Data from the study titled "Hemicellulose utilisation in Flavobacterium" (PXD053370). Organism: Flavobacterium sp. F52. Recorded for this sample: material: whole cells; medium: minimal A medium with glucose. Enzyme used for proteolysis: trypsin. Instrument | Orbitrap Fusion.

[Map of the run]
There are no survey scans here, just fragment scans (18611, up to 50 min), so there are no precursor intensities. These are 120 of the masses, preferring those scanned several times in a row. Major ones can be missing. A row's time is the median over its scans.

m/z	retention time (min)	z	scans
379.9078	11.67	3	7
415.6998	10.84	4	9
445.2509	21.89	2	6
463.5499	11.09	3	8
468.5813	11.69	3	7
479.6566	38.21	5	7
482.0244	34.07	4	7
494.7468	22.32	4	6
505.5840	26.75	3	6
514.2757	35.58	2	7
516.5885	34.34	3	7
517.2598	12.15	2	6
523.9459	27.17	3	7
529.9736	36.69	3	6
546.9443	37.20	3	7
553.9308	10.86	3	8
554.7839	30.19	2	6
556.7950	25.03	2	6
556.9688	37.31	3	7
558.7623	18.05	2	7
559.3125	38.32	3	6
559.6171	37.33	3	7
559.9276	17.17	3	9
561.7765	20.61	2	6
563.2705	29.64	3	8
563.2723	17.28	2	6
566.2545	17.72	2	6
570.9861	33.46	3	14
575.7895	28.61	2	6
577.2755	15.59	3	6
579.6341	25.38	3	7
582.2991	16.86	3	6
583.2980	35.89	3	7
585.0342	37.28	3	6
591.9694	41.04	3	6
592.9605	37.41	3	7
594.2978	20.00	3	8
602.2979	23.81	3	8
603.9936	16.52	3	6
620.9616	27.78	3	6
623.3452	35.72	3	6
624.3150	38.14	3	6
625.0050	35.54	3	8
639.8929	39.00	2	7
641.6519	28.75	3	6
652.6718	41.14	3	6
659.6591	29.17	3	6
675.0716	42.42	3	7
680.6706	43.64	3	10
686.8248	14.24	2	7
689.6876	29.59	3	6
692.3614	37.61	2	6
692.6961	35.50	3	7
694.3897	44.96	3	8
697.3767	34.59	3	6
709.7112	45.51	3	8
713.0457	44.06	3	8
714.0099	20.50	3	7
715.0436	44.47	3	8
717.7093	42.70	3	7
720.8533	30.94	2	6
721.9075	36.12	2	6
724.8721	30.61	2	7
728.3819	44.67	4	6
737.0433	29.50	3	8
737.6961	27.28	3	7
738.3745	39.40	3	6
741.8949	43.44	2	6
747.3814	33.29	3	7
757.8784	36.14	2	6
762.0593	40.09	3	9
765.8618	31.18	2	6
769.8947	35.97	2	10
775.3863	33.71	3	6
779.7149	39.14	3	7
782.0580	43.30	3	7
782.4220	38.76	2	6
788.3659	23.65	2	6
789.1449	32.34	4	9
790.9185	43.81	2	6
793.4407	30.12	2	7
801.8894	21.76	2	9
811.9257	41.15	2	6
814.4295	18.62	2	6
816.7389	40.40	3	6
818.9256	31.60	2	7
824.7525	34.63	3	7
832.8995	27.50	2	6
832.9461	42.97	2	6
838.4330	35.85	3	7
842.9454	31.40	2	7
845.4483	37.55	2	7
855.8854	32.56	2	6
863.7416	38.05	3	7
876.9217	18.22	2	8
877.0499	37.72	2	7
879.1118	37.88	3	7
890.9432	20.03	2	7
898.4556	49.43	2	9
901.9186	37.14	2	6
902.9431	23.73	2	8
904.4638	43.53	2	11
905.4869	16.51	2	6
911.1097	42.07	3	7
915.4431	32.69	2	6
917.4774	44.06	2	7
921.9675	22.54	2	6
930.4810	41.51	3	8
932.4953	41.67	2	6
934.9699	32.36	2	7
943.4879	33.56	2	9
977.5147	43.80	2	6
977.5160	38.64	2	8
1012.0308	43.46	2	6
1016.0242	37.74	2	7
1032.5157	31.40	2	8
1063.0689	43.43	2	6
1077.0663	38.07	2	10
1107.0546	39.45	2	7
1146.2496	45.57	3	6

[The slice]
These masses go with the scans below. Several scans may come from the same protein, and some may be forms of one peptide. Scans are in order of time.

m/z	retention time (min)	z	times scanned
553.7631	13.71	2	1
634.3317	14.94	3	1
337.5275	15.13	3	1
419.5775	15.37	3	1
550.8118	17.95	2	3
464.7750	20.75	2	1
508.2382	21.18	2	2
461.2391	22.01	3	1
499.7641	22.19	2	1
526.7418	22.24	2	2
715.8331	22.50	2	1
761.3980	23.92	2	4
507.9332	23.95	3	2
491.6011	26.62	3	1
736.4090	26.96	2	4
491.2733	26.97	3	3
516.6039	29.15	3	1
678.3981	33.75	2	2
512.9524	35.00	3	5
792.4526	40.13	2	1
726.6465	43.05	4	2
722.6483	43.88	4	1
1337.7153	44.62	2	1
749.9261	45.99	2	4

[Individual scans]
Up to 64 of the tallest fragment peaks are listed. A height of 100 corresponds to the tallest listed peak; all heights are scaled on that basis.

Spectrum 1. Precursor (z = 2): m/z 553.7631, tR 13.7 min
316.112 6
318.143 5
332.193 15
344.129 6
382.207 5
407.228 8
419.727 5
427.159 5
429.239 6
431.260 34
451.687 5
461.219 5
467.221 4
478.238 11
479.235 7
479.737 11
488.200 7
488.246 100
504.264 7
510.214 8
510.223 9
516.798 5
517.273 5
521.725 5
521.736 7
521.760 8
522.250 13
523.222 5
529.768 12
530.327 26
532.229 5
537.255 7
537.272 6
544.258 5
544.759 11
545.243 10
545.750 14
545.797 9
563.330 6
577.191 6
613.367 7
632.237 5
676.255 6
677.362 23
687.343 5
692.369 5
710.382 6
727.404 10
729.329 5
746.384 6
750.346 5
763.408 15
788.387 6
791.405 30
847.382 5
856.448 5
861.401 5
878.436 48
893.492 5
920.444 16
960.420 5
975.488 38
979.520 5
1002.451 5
Fragment matches:
316.112	int. DAE
344.129	b3
382.207	y6 2+
407.228	y3
479.737	y8-NH3 2+
488.246	y8 2+
544.759	parent-H2O 2+
563.330	y4
692.369	y5
746.384	y6-NH3
763.408	y6
861.401	y7-NH3
878.436	y7
960.420	b8
975.488	y8
Likeliest peptide: MPDAERPYK, 90%
Source protein: Amino acid/polyamine/organocation transporter, APC superfamily (SAMN02927916_4405, A0ABY0M6X9, Flavobacterium anhuiense)

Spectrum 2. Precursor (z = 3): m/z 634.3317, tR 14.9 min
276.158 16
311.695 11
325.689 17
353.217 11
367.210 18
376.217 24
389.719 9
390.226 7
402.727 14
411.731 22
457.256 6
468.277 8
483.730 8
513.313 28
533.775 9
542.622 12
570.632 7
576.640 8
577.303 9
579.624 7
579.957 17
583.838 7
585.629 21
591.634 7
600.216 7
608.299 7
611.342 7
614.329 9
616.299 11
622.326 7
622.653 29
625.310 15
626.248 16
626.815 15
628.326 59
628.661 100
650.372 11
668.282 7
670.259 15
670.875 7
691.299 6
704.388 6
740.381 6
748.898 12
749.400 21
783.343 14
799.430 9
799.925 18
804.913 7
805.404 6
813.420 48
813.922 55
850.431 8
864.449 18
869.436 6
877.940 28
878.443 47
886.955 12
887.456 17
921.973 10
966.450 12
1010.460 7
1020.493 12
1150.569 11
Fragment matches:
276.158	y2
325.689	b6 2+
367.210	b7-H2O 2+
376.217	b7 2+
402.727	b8-H2O 2+
411.731	b8 2+
468.277	b9 2+
483.730	y7 2+
513.313	b5
611.342	b11-NH3 2+
628.326	parent-H2O 3+
628.661	parent-NH3 3+
650.372	b6
740.381	b13-NH3 2+
748.898	b13 2+
749.400	b13 2+ M+1
804.913	b14-NH3 2+
813.420	b14 2+
813.922	b14 2+ M+1
869.436	b15-NH3 2+
877.940	b15 2+
878.443	b15 2+ M+1
966.450	y7
1150.569	y9
Likeliest peptide: RVVASHTAIFREEEEK, 99%
Source protein: 30S ribosomal protein S1 (NU08_2357, A0A444VYS3, Flavobacterium anhuiense)

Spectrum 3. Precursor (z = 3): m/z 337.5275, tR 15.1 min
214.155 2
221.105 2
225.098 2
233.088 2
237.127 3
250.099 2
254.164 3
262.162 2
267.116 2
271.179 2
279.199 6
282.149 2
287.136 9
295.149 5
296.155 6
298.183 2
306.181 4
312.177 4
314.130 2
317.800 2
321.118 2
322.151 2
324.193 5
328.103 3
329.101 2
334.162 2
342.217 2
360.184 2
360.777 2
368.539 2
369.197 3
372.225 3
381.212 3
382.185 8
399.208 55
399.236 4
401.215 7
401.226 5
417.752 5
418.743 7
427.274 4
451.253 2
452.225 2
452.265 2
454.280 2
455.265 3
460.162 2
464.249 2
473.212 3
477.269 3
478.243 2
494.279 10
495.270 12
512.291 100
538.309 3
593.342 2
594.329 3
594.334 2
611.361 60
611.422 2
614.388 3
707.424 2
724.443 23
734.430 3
Fragment matches:
225.098	int. SH
287.136	b3
295.149	y2-NH3
306.181	y5 2+
312.177	y2
382.185	y3-NH3
399.208	y3
417.752	y7-H2O 2+
455.265	y8 2+
494.279	y4-H2O
495.270	y4-NH3
512.291	y4
593.342	y5-H2O
594.334	y5-NH3
611.361	y5
707.424	y6-NH3
724.443	y6
Likeliest peptide: TGQLVLSHR, 99%
Source protein: 30S ribosomal protein S1 (NU08_2357, A0A444VYS3, Flavobacterium anhuiense)

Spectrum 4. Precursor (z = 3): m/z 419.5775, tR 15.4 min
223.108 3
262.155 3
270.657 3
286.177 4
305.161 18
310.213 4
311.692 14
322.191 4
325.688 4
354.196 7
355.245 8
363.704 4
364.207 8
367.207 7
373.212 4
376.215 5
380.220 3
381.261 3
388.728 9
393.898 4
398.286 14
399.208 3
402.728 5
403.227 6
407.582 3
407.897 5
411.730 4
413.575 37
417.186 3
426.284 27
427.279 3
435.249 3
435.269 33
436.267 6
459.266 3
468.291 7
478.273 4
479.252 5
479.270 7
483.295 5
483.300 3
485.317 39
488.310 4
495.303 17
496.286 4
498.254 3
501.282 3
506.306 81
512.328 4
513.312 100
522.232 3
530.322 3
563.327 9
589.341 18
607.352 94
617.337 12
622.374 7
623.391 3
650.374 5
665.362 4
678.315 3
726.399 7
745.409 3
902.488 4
Compared with scan 2, this peptide measures about 644.26 Da lighter. The peaks in common include that scan's b5, b6, b6 2+, b7 2+ and b8 2+. Shifted by that mass: scan 2's y7 to 322.191 (y2 here), y9 to 506.306 (y4 here).
Fragment matches:
286.177	int. TAI
305.161	y2-NH3
322.191	y2
325.688	b6 2+
355.245	b3
363.704	y6-H2O 2+
367.207	b7-H2O 2+
376.215	b7 2+
398.286	a4
402.728	b8-H2O 2+
403.227	b8-NH3 2+
411.730	b8 2+
413.575	parent-H2O 3+
426.284	b4
435.269	y3
459.266	b9-H2O 2+
485.317	a5
495.303	b5-H2O
496.286	b5-NH3
501.282	y9 2+
506.306	y4
513.312	b5
589.341	y5-H2O
607.352	y5
622.374	a6
650.374	b6
726.399	y6-H2O
902.488	y8
Likeliest peptide: RVVASHTAIFR, 99%
Source protein: 30S ribosomal protein S1 (NU08_2357, A0A444VYS3, Flavobacterium anhuiense)

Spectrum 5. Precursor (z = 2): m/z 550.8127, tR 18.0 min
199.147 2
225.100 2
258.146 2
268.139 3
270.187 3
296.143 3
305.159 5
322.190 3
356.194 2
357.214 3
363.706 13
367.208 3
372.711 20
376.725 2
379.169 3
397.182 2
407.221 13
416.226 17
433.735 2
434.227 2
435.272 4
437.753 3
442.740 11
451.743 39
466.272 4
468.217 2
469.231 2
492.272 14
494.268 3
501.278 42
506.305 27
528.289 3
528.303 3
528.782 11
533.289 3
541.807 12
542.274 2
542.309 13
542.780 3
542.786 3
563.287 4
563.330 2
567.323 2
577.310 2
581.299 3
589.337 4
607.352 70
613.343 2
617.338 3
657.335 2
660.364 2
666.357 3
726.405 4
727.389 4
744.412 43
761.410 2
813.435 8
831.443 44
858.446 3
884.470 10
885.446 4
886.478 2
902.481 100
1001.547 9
Compared with scan 4, this peptide measures about 156.10 Da lighter. Shared peaks include that scan's y2, y3, y4, y5, y8 and y9 2+. Shifted by that mass: scan 4's b3 to 199.147 (b2 here), b5 to 357.214 (b4 here), b6 to 494.268 (b5 here).
Fragment matches:
199.147	b2
258.146	int. VAS
305.159	y2-NH3
322.190	y2
357.214	b4
363.706	y6-H2O 2+
372.711	y6 2+
397.182	int. ASHT
407.221	y7-H2O 2+
416.226	y7 2+
435.272	y3
442.740	y8-H2O 2+
451.743	y8 2+
466.272	a5
492.272	y9-H2O 2+
494.268	b5
501.278	y9 2+
506.305	y4
541.807	parent-H2O 2+
542.309	parent-NH3 2+
577.310	b6-H2O
589.337	y5-H2O
607.352	y5
666.357	b7
726.405	y6-H2O
727.389	y6-NH3
744.412	y6
813.435	y7-H2O
831.443	y7
884.470	y8-H2O
885.446	y8-NH3
902.481	y8
1001.547	y9
Likeliest peptide: VVASHTAIFR, 99%
Source protein: 30S ribosomal protein S1 (NU08_2357, A0A444VYS3, Flavobacterium anhuiense)

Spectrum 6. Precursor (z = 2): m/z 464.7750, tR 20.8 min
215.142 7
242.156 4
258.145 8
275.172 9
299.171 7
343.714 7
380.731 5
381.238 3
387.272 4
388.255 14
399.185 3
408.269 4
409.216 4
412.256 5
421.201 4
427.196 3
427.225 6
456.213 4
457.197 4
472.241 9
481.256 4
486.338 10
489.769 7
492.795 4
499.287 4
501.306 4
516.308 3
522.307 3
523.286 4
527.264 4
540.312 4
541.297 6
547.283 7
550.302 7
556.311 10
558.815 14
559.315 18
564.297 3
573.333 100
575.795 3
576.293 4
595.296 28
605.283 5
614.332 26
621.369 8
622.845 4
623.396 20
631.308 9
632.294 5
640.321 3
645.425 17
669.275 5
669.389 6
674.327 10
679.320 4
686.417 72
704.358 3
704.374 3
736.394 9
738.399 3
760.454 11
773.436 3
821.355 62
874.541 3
Fragment matches:
215.142	a2
258.145	y2-NH3
275.172	y2
299.171	int. IGQ
343.714	y6 2+
388.255	y3
412.256	int. IIGQ
499.287	y4-NH3
516.308	y4
523.286	b5-H2O
541.297	b5
556.311	y5-NH3
573.333	y5
669.389	y6-NH3
686.417	y6
Likeliest peptide: EIIGQLQK, 99%
Source protein: 30S ribosomal protein S1 (NU08_2357, A0A444VYS3, Flavobacterium anhuiense)
Further peaks fit a co-eluting peptide: FQDQLHHVLVR, charge 3, m/z 464.59; its peaks: y3 387.272, y4 486.338, y5 623.396, y6 760.454

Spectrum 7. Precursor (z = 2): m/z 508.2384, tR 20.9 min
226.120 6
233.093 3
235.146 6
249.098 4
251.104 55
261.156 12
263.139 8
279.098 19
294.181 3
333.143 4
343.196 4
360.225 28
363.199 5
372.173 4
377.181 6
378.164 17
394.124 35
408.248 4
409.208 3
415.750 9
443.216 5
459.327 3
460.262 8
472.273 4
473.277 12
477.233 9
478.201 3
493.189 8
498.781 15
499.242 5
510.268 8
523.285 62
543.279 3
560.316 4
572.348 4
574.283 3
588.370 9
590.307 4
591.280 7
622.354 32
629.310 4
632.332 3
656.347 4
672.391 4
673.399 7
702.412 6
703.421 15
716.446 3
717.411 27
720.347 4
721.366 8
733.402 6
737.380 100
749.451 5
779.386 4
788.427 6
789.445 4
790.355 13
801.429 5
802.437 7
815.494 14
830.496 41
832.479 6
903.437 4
Fragment matches:
251.104	a2
261.156	y2
263.139	int. VY
279.098	b2
343.196	y3-NH3
360.225	y3
377.181	int. YVN
378.164	int. YDV
394.124	b3
477.233	int. DVYV
493.189	b4
499.242	parent-H2O 2+
523.285	y4
622.354	y5
720.347	y6-NH3
737.380	y6
Likeliest peptide: DYDVYVNK, 99%
Source protein: 30S ribosomal protein S1 (NU08_2357, A0A444VYS3, Flavobacterium anhuiense)

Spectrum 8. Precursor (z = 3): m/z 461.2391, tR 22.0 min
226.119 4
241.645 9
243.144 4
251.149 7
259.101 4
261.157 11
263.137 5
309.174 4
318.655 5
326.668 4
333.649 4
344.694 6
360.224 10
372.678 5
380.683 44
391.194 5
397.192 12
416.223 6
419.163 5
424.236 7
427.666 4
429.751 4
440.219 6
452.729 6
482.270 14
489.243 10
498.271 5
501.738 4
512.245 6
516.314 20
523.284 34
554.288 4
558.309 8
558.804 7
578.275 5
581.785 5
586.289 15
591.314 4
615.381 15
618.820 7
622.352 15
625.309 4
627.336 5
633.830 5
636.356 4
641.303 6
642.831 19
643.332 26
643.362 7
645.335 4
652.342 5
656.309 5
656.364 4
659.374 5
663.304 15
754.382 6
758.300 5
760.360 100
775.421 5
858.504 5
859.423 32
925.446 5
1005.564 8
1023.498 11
Relative to scan 7, this peptide measures about 366.23 Da heavier. Shared peaks include scan 7's y2, y3, y4 and y5. Shifted by that mass: that scan's b2 to 645.335 (b5 here), b3 to 760.360 (b6 here), b4 to 859.423 (b7 here).
Fragment matches:
243.144	y2-H2O
261.157	y2
263.137	int. VY
360.224	y3
380.683	b6 2+
391.194	y9 3+
482.270	b4
523.284	y4
586.289	y9 2+
622.352	y5
633.830	y10-H2O 2+
642.831	y10 2+
643.332	y10 2+ M+1
645.335	b5
760.360	b6
859.423	b7
Likeliest peptide: PIRDYDVYVNK, 99%
Source protein: 30S ribosomal protein S1 (NU08_2357, A0A444VYS3, Flavobacterium anhuiense)

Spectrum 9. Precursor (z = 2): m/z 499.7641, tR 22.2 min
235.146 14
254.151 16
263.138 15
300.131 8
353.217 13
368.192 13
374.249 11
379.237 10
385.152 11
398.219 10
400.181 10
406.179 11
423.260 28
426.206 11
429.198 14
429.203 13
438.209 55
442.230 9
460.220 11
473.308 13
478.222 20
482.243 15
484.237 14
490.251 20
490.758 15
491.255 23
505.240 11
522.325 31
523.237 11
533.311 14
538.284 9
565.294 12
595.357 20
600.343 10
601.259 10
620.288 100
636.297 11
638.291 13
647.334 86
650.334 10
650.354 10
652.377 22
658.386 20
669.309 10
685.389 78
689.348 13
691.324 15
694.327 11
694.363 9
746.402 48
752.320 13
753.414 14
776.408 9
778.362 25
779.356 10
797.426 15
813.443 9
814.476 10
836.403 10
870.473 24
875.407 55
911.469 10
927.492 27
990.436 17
Fragment matches:
423.260	y3
490.758	parent-H2O 2+
491.255	parent-NH3 2+
522.325	y4
685.389	y5
813.443	y6
870.473	y7
927.492	y8
Likeliest peptide: AGGQYVYLK, 90%
Source protein: Amino acid/polyamine/organocation transporter, APC superfamily (SAMN02927916_4405, A0ABY0M6X9, Flavobacterium anhuiense)

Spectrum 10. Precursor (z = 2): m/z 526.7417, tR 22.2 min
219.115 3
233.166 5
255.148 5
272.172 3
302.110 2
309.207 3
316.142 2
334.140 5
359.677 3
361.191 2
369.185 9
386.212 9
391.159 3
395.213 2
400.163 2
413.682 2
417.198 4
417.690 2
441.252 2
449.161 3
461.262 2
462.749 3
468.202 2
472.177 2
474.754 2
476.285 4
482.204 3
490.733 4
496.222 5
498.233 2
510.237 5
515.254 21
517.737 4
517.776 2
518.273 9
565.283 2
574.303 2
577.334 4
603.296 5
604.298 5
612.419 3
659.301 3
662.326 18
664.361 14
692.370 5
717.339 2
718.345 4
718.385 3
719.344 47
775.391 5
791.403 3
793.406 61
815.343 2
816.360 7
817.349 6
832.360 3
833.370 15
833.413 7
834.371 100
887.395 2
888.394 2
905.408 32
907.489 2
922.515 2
Fragment matches:
219.115	b2
255.148	y2-NH3
272.172	y2
334.140	b3
369.185	y3-NH3
386.212	y3
391.159	b4
417.690	y7 2+
449.161	int. DGFE
498.233	y4-NH3
515.254	y4
517.737	parent-H2O 2+
662.326	y5
719.344	y6
816.360	y7-H2O
817.349	y7-NH3
834.371	y7
887.395	y8-H2O
888.394	y8-H2O M+1
905.408	y8
Likeliest peptide: FADGFENPR, 99%
Source protein: Glucose/arabinose dehydrogenase, beta-propeller fold (SAMN02927916_3545, A0ABY0M3I4, Flavobacterium anhuiense)

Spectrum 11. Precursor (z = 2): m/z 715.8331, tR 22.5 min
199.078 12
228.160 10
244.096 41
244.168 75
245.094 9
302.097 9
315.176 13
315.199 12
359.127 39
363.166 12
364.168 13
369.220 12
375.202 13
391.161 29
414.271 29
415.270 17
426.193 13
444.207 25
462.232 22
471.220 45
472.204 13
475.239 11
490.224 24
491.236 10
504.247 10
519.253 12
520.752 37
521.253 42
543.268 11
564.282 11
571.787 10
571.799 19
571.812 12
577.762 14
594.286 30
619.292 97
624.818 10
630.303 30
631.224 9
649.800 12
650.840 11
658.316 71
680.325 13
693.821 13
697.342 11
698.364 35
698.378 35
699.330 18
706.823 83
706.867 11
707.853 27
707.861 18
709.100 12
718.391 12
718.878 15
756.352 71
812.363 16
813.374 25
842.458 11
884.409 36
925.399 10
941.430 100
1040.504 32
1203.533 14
Fragment matches:
244.096	b3
363.166	a4
375.202	int. GAFV
391.161	b4
426.193	b9-H2O 2+
462.232	a5
471.220	y8 2+
475.239	y3
490.224	b5
520.752	y9 2+
521.253	y9 2+ M+1
594.286	y10 2+
619.292	y5
649.800	y12-NH3 2+
658.316	y12 2+
706.823	parent-H2O 2+
756.352	y6
812.363	b8
884.409	y7
941.430	y8
1040.504	y9
Likeliest peptide: N[Deamidated]GAFVGQHGSWNR, 99%
Source protein: Glucose/arabinose dehydrogenase, beta-propeller fold (SAMN02927916_3545, A0ABY0M3I4, Flavobacterium anhuiense)

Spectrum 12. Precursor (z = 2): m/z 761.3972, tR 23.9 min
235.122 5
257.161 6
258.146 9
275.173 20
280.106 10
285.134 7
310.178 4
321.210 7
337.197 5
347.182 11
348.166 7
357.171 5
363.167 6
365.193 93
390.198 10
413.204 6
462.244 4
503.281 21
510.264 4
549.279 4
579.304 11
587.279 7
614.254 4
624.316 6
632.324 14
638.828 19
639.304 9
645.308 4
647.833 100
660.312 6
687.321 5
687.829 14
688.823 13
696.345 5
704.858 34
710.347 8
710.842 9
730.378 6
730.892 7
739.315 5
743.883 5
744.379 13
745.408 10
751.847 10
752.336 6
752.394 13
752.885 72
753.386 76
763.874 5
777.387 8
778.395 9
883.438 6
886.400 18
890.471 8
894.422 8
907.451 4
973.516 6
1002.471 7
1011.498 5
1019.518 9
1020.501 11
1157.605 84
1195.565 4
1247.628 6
Fragment matches:
257.161	y2-H2O
258.146	y2-NH3
275.173	y2
337.197	a3
347.182	b3-H2O
348.166	b3-NH3
365.193	b3
390.198	y3
413.204	int. PSEV
462.244	b4
503.281	y4
510.264	b9 2+
549.279	b5
579.304	y10 2+
624.316	b11 2+
632.324	y5
638.828	y11-H2O 2+
647.833	y11 2+
660.312	b6-H2O
696.345	y12-NH3 2+
704.858	y12 2+
745.408	y6
752.394	parent-H2O 2+
752.885	parent-NH3 2+
753.386	parent-NH3 2+ M+1
777.387	b7
890.471	b8
973.516	y8
1019.518	b9
1157.605	y10
1247.628	b11
Likeliest peptide: INHPSEVLELDQK, 99%
Source protein: 30S ribosomal protein S1 (NU08_2357, A0A444VYS3, Flavobacterium anhuiense)

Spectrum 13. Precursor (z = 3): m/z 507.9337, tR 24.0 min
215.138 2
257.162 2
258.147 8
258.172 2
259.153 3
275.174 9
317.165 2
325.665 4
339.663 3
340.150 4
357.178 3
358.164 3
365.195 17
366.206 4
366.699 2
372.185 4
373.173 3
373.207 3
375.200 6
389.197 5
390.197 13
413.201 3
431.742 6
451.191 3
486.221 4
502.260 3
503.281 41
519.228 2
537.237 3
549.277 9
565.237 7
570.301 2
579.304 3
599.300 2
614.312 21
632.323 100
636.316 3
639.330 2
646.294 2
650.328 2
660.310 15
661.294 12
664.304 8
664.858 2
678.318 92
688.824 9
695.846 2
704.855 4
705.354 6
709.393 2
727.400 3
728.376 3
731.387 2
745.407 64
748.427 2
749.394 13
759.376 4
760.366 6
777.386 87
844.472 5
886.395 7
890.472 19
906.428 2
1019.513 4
The same neutral mass as scan 12, in a different charge state and at about the same time. Shared peaks include that scan's b9, y2, y3, y4, y5, y6, y10 2+ and y12 2+.
Fragment matches:
257.162	y2-H2O
258.147	y2-NH3
275.174	y2
339.663	b6 2+
357.178	int. LDQ
365.195	b3
372.185	y3-H2O
373.173	y3-NH3
373.207	y6 2+
389.197	b7 2+
390.197	y3
413.201	int. PSEV
451.191	int. HPSE
486.221	int. ELDQ
502.260	parent-NH3 3+
503.281	y4
549.277	b5
570.301	y10-H2O 2+
579.304	y10 2+
614.312	y5-H2O
632.323	y5
650.328	a6
660.310	b6-H2O
661.294	b6-NH3
678.318	b6
695.846	y12-H2O 2+
704.855	y12 2+
705.354	y12 2+ M+1
727.400	y6-H2O
728.376	y6-NH3
745.407	y6
749.394	a7
759.376	b7-H2O
760.366	b7-NH3
777.386	b7
844.472	y7
890.472	b8
1019.513	b9
Likeliest peptide: INHPSEVLELDQK, 99%
Source protein: 30S ribosomal protein S1 (NU08_2357, A0A444VYS3, Flavobacterium anhuiense)

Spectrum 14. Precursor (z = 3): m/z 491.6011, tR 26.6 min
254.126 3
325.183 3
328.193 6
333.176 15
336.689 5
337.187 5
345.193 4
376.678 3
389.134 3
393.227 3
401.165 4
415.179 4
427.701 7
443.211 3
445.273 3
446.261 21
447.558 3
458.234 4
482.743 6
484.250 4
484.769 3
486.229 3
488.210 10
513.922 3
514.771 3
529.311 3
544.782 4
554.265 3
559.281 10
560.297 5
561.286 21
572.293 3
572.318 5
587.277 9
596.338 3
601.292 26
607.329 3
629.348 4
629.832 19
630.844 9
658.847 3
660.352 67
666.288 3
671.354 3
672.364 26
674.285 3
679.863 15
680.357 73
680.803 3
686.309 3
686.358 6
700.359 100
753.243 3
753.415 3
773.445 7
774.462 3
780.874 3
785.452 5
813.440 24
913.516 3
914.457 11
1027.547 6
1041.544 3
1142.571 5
Fragment matches:
333.176	y3
415.179	int. DIN[Deamidated]A
443.211	int. VDIN[Deamidated]
446.261	y4
486.229	int. DRDV
488.210	int. TDRD
561.286	y5
572.318	y10 2+
601.292	b5
629.832	y11 2+
660.352	y6
671.354	y12-H2O 2+
672.364	a6
680.357	y12 2+
700.359	b6
773.445	y7
785.452	a7
813.440	b7
1027.547	b9
Likeliest peptide: ITDRDVIVDIN[Deamidated]AK, 95%
Source protein: 30S ribosomal protein S1 (NU08_2357, A0A444VYS3, Flavobacterium anhuiense)

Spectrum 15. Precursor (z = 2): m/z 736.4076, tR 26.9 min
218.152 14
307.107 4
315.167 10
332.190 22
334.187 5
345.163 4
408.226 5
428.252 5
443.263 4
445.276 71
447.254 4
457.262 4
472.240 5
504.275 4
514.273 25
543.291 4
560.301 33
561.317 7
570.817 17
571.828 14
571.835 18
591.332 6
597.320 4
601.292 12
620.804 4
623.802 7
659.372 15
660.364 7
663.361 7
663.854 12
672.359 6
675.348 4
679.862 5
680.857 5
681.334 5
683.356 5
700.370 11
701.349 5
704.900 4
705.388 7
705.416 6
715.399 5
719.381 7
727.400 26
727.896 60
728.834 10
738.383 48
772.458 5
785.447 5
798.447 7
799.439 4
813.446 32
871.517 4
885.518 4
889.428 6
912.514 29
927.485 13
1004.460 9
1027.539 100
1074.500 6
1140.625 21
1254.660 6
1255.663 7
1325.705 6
Relative to scan 14, this peptide measures about 0.98 Da lighter. The peaks in common include scan 14's b5, b6, b7 and b9. Shifted by that mass: scan 14's y3 to 332.190, y4 to 445.276, y5 to 560.301, y6 to 659.372, y7 to 772.458.
Fragment matches:
218.152	y2
315.167	y3-NH3
332.190	y3
428.252	y4-NH3
445.276	y4
514.273	b9 2+
560.301	y5
570.817	b10 2+
571.828	y10 2+
601.292	b5
659.372	y6
663.361	b12 2+
679.862	y12 2+
700.370	b6
727.400	parent-H2O 2+
727.896	parent-NH3 2+
772.458	y7
785.447	a7
813.446	b7
871.517	y8
912.514	b8
1027.539	b9
1140.625	b10
1254.660	b11
1255.663	b11 M+1
1325.705	b12
Likeliest peptide: ITDRDVIVDINAK, 99%
Source protein: 30S ribosomal protein S1 (NU08_2357, A0A444VYS3, Flavobacterium anhuiense)

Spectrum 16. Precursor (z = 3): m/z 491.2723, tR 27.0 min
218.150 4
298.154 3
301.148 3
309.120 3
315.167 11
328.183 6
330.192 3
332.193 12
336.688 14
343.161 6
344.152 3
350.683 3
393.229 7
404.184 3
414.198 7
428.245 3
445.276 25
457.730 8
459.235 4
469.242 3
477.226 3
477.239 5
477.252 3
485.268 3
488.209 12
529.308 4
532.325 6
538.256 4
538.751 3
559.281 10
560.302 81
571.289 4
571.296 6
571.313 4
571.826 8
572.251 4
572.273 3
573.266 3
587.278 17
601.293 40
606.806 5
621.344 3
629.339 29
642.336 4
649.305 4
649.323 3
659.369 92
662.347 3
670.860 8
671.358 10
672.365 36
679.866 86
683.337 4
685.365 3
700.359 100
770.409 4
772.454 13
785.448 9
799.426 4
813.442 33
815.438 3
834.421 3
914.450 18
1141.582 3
The same neutral mass as scan 15, in a different charge state and at about the same time. Shared peaks include scan 15's y2, y3, y4, y5, y6, y7, y10 2+ and y12 2+.
Fragment matches:
218.150	y2
301.148	b5 2+
315.167	y3-NH3
328.183	int. DVI
330.192	y6 2+
332.193	y3
343.161	int. DIN
350.683	b6 2+
414.198	int. DINA
428.245	y4-NH3
445.276	y4
469.242	b4-NH3
485.268	parent-H2O 3+
488.209	int. TDRD
560.302	y5
571.826	y10 2+
601.293	b5
629.339	y11 2+
642.336	y6-NH3
659.369	y6
670.860	y12-H2O 2+
671.358	y12-NH3 2+
672.365	a6
679.866	y12 2+
683.337	b6-NH3
700.359	b6
772.454	y7
785.448	a7
813.442	b7
Likeliest peptide: ITDRDVIVDINAK, 99%
Source protein: 30S ribosomal protein S1 (NU08_2357, A0A444VYS3, Flavobacterium anhuiense)

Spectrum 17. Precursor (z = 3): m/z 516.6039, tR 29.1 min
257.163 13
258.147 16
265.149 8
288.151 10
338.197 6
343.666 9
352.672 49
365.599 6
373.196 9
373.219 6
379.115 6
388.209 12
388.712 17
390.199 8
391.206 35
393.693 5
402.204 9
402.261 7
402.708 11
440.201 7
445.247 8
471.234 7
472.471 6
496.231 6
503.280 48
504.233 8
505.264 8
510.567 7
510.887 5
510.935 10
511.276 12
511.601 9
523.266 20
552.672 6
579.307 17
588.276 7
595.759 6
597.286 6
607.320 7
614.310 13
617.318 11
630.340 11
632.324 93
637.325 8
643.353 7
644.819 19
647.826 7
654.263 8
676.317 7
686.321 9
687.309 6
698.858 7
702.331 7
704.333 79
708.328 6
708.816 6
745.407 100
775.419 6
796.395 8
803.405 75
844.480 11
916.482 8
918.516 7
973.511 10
Against scan 12, this peptide measures about 26.01 Da heavier. Shared peaks include scan 12's y3, y4, y5, y6, y8, y10 2+ and y11 2+. Shifted by that mass, divided by the ion's charge: that scan's b3 to 391.206, b7 to 803.405, b8 to 916.482, b9 2+ to 523.266, b11 2+ to 637.325.
Fragment matches:
258.147	y2-NH3
288.151	b5 2+
343.666	b6-H2O 2+
352.672	b6 2+
373.196	b3-H2O
390.199	y3
391.206	b3
393.693	b7-NH3 2+
402.204	b7 2+
471.234	b4-NH3
503.280	y4
510.935	parent-NH3 3+
523.266	b9 2+
579.307	y10 2+
614.310	y5-H2O
632.324	y5
637.325	b11 2+
647.826	y11 2+
686.321	b6-H2O
687.309	b6-NH3
704.333	b6
745.407	y6
803.405	b7
844.480	y7
916.482	b8
973.511	y8
Likeliest peptide: [Delta:H(2)C(2)]-INHPSEVLELDQK, 65% or something unlisted, 35%
Source protein: 30S ribosomal protein S1 (NU08_2357, A0A444VYS3, Flavobacterium anhuiense), if the peptide is right

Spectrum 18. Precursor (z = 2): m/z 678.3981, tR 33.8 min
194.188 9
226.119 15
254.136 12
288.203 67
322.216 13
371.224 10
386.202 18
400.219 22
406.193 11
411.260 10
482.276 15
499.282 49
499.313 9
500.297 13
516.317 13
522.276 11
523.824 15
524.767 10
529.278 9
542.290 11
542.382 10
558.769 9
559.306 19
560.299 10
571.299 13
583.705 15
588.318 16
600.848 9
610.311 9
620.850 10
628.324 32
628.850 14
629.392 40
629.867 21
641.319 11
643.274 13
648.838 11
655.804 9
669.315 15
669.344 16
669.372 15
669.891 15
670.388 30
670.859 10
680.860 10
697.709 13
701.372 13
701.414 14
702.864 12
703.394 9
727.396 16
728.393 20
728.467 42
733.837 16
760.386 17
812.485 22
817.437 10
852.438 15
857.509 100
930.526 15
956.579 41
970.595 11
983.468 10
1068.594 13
Fragment matches:
288.203	y2
386.202	y3-NH3
400.219	b4
499.282	b5
516.317	y4
628.324	b6
629.392	y5
669.891	parent-NH3 2+
727.396	b7
728.467	y6
857.509	y7
956.579	y8
1068.594	b10
Likeliest peptide: VGDKVEVLIDIR, 99%
Source protein: 30S ribosomal protein S1 (NU08_2357, A0A444VYS3, Flavobacterium anhuiense)

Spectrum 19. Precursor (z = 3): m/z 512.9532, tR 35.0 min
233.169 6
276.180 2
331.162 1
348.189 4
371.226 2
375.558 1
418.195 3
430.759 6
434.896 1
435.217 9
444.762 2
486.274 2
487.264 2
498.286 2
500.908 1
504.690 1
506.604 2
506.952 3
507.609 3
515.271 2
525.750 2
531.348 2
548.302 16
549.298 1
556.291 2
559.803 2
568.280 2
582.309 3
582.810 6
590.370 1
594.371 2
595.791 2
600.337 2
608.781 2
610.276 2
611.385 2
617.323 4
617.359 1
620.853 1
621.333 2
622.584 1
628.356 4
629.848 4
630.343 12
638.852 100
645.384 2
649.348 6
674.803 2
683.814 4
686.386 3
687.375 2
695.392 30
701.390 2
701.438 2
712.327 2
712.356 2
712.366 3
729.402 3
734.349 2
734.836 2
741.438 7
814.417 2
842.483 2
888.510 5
Fragment matches:
331.162	y3-NH3
348.189	y3
371.226	b6 2+
418.195	y4-NH3
435.217	y4
444.762	b7 2+
486.274	b8-H2O 2+
506.952	parent-H2O 3+
515.271	int. RPNF
548.302	y5
582.309	y10 2+
629.848	b11-H2O 2+
630.343	b11-NH3 2+
638.852	b11 2+
649.348	y6
686.386	y12-H2O 2+
695.392	y12 2+
741.438	b6
888.510	b7
Likeliest peptide: FIIRPNFTLSSNK, 99%

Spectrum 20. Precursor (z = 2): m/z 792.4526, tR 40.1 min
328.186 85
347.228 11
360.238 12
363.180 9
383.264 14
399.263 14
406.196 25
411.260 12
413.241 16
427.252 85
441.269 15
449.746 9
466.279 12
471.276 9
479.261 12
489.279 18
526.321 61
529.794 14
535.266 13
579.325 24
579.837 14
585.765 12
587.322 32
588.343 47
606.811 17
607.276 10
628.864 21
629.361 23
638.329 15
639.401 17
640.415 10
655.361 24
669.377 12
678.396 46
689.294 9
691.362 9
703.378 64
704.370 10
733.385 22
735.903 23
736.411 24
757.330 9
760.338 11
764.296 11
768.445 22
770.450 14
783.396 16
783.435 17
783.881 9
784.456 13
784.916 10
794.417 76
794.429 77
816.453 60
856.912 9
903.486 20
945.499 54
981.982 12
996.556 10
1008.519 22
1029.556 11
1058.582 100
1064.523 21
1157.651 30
Fragment matches:
328.186	b3
360.238	y3
413.241	int. DVVV
427.252	b4
441.269	int. VVLE
489.279	y4
526.321	b5
529.794	y9 2+
579.325	y10 2+
588.343	y5
628.864	y11 2+
629.361	y11 2+ M+1
639.401	b6
678.396	y12 2+
703.378	y6
735.903	y13 2+
736.411	y13 2+ M+1
768.445	b7
783.435	parent-H2O 2+
816.453	y7
945.499	y8
996.556	b9
1058.582	y9
1157.651	y10
Likeliest peptide: LDVVVLELDVEGRK, 95%
Source protein: 30S ribosomal protein S1 (NU08_2357, A0A444VYS3, Flavobacterium anhuiense)

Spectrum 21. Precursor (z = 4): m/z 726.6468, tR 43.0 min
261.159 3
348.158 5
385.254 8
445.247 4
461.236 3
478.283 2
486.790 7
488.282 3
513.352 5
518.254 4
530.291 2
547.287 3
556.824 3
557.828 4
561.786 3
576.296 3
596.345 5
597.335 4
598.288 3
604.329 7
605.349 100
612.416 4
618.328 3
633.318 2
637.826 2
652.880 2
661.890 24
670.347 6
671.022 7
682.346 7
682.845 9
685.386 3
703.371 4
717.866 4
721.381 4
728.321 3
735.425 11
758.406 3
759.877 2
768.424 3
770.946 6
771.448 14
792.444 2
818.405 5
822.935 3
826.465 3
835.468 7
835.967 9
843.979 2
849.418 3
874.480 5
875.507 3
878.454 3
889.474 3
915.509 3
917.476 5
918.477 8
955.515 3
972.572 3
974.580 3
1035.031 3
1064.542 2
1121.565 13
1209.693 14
Fragment matches:
261.159	int. FL
385.254	y3
461.236	int. VDVF
513.352	y4
556.824	y10 2+
596.345	y11-H2O 2+
605.349	y11 2+
612.416	y5
652.880	y12-H2O 2+
661.890	y12 2+
682.346	b13 2+
682.845	b13 2+ M+1
703.371	b7
717.866	b14 2+
735.425	y13 2+
770.946	y14 2+
818.405	b8
826.465	y15-H2O 2+
835.468	y15 2+
835.967	y15 2+ M+1
889.474	a9
917.476	b9
1064.542	b10
1121.565	b11
1209.693	y11
Likeliest peptide: TKGGM[Oxidation]IVDVFGIEAFLPGSQIDVKPIR, 99%
Source protein: 30S ribosomal protein S1 (NU08_2357, A0A444VYS3, Flavobacterium anhuiense)

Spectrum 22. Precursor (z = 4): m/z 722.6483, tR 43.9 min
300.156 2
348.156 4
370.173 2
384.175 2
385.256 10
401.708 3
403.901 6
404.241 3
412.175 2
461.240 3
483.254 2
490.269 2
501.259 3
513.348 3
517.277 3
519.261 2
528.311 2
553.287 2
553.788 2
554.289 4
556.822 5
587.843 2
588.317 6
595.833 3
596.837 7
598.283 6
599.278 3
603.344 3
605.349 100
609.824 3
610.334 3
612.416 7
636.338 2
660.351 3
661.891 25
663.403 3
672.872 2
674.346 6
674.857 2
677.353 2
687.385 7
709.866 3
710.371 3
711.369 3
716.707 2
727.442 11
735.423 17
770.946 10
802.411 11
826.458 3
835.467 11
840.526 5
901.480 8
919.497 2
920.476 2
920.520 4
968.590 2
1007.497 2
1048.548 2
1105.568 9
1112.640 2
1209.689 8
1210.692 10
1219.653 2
Relative to scan 21, this peptide measures about 15.99 Da lighter. Recurring here: that scan's y5, y10 2+, y11, y11 2+, y12 2+, y13 2+, y14 2+ and y15 2+. Shifted by that mass: scan 21's b7 to 687.385, b8 to 802.411, b9 to 901.480, b10 to 1048.548, b11 to 1105.568.
Fragment matches:
300.156	int. GIE
348.156	int. EAF
370.173	int. PGSQ
385.256	y3
401.708	b8 2+
403.901	y11 3+
461.240	int. VDVF
483.254	int. PGSQI
513.348	y4
528.311	y9 2+
553.287	b11 2+
553.788	b11 2+ M+1
556.822	y10 2+
588.317	b6
596.837	y11-NH3 2+
598.283	int. PGSQID
605.349	y11 2+
609.824	b12 2+
612.416	y5
661.891	y12 2+
674.346	b13 2+
687.385	b7
709.866	b14 2+
710.371	b14 2+ M+1
727.442	y6
735.423	y13 2+
770.946	y14 2+
802.411	b8
826.458	y15-H2O 2+
835.467	y15 2+
840.526	y7
901.480	b9
920.520	y17 2+
968.590	y8
1048.548	b10
1105.568	b11
1112.640	y10
1209.689	y11
1210.692	y11 M+1
Likeliest peptide: TKGGMIVDVFGIEAFLPGSQIDVKPIR, 99%
Source protein: 30S ribosomal protein S1 (NU08_2357, A0A444VYS3, Flavobacterium anhuiense)

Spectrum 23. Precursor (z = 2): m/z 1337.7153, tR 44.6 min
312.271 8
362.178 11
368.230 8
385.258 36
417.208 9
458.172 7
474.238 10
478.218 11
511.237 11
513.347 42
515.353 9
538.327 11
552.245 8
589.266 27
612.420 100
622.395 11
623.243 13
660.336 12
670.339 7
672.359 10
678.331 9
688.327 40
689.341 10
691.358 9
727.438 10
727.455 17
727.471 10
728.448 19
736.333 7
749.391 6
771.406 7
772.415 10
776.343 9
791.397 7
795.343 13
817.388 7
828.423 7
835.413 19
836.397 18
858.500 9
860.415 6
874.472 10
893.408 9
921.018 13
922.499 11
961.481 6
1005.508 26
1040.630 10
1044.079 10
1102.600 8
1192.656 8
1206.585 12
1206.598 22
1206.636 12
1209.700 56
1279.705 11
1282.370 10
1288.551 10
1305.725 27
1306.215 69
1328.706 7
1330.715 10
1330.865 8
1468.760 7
Compared with scan 21, the neutral mass is about 229.14 Da lighter. The peaks in common include scan 21's y3, y4, y5 and y11. Moved by the same mass: scan 21's b7 to 474.238 (b5 here), b8 to 589.266 (b6 here), b9 to 688.327 (b7 here), b10 to 835.413 (b8 here).
Fragment matches:
368.230	y3-NH3
385.258	y3
474.238	b5
513.347	y4
589.266	b6
612.420	y5
660.336	a7
688.327	b7
727.438	y6
771.406	b8-CH4SO
817.388	b8-H2O
828.423	b9-CH4SO
835.413	b8
1005.508	b10
1192.656	y11-NH3
1209.700	y11
1305.725	parent-CH4SO 2+
1328.706	parent-H2O 2+
Likeliest peptide: GGM[Oxidation]IVDVFGIEAFLPGSQIDVKPIR, 90%
Source protein: 30S ribosomal protein S1 (NU08_2357, A0A444VYS3, Flavobacterium anhuiense)

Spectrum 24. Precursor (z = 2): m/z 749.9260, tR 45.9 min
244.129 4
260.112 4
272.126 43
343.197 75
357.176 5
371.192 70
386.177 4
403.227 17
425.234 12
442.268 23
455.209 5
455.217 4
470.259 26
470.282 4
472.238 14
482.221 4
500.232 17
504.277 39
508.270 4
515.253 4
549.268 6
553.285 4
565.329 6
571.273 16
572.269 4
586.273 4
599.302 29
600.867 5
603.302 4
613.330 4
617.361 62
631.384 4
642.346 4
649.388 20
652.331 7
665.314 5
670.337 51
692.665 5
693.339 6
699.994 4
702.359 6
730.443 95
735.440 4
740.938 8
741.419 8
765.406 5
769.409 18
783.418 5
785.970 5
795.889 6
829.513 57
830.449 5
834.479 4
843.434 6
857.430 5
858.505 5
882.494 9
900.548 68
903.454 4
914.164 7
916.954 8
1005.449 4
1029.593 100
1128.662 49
Fragment matches:
244.129	a3
272.126	b3
343.197	a4
371.192	b4
403.227	y3
442.268	y8-NH3 2+
470.259	b5
504.277	y4
599.302	b6
617.361	y5
642.346	a7
652.331	b7-H2O
670.337	b7
730.443	y6
741.419	parent-NH3 2+
769.409	b8
829.513	y7
882.494	b9
900.548	y8
1029.593	y9
1128.662	y10
Likeliest peptide: VGDVVEAVILTLDR, 99%
Source protein: 30S ribosomal protein S1 (NU08_2357, A0A444VYS3, Flavobacterium anhuiense)

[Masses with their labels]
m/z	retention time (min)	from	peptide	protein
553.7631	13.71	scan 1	MPDAERPYK	Amino acid/polyamine/organocation transporter, APC superfamily (A0ABY0M6X9)
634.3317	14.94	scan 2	RVVASHTAIFREEEEK	30S ribosomal protein S1 (A0A444VYS3)
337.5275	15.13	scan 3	TGQLVLSHR	30S ribosomal protein S1 (A0A444VYS3)
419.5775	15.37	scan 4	RVVASHTAIFR	30S ribosomal protein S1 (A0A444VYS3)
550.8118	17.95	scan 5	VVASHTAIFR	30S ribosomal protein S1 (A0A444VYS3)
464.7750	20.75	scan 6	EIIGQLQK	30S ribosomal protein S1 (A0A444VYS3)
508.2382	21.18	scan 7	DYDVYVNK	30S ribosomal protein S1 (A0A444VYS3)
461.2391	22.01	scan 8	PIRDYDVYVNK	30S ribosomal protein S1 (A0A444VYS3)
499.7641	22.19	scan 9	AGGQYVYLK	Amino acid/polyamine/organocation transporter, APC superfamily (A0ABY0M6X9)
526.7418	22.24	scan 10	FADGFENPR	Glucose/arabinose dehydrogenase, beta-propeller fold (A0ABY0M3I4)
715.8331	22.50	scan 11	N[Deamidated]GAFVGQHGSWNR	Glucose/arabinose dehydrogenase, beta-propeller fold (A0ABY0M3I4)
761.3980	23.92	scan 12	INHPSEVLELDQK	30S ribosomal protein S1 (A0A444VYS3)
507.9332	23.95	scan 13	INHPSEVLELDQK	30S ribosomal protein S1 (A0A444VYS3)
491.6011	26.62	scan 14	ITDRDVIVDIN[Deamidated]AK	30S ribosomal protein S1 (A0A444VYS3)
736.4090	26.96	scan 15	ITDRDVIVDINAK	30S ribosomal protein S1 (A0A444VYS3)
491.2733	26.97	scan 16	ITDRDVIVDINAK	30S ribosomal protein S1 (A0A444VYS3)
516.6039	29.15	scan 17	[Delta:H(2)C(2)]-INHPSEVLELDQK (uncertain)	30S ribosomal protein S1 (A0A444VYS3), if the peptide is right
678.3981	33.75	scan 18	VGDKVEVLIDIR	30S ribosomal protein S1 (A0A444VYS3)
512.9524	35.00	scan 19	FIIRPNFTLSSNK	-
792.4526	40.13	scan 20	LDVVVLELDVEGRK	30S ribosomal protein S1 (A0A444VYS3)
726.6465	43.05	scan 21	TKGGM[Oxidation]IVDVFGIEAFLPGSQIDVKPIR	30S ribosomal protein S1 (A0A444VYS3)
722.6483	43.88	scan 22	TKGGMIVDVFGIEAFLPGSQIDVKPIR	30S ribosomal protein S1 (A0A444VYS3)
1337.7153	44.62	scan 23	GGM[Oxidation]IVDVFGIEAFLPGSQIDVKPIR	30S ribosomal protein S1 (A0A444VYS3)
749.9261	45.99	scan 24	VGDVVEAVILTLDR	30S ribosomal protein S1 (A0A444VYS3)

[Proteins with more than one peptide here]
- Scans 1 and 9: 2 peptides of Amino acid/polyamine/organocation transporter, APC superfamily (SAMN02927916_4405, A0ABY0M6X9, Flavobacterium anhuiense). These scans cover residues 76-84 and 410-418 of its 469 residues.
- Scans 2, 3, 4, 5, 6, 7, 8, 12, 13, 14, 15, 16, 18, 20, 21, 22, 23 and 24: 14 peptides of 30S ribosomal protein S1 (NU08_2357, A0A444VYS3, Flavobacterium anhuiense). These scans cover residues 59-71, 89-100, 104-112, 141-175, 209-216, 253-265, 349-362, 440-453 and 535-550 of its 591 residues. Scan 17 may belong here too.
- Scans 10 and 11: 2 peptides of Glucose/arabinose dehydrogenase, beta-propeller fold (SAMN02927916_3545, A0ABY0M3I4, Flavobacterium anhuiense). These scans cover residues 83-91 and 342-354 of its 423 residues.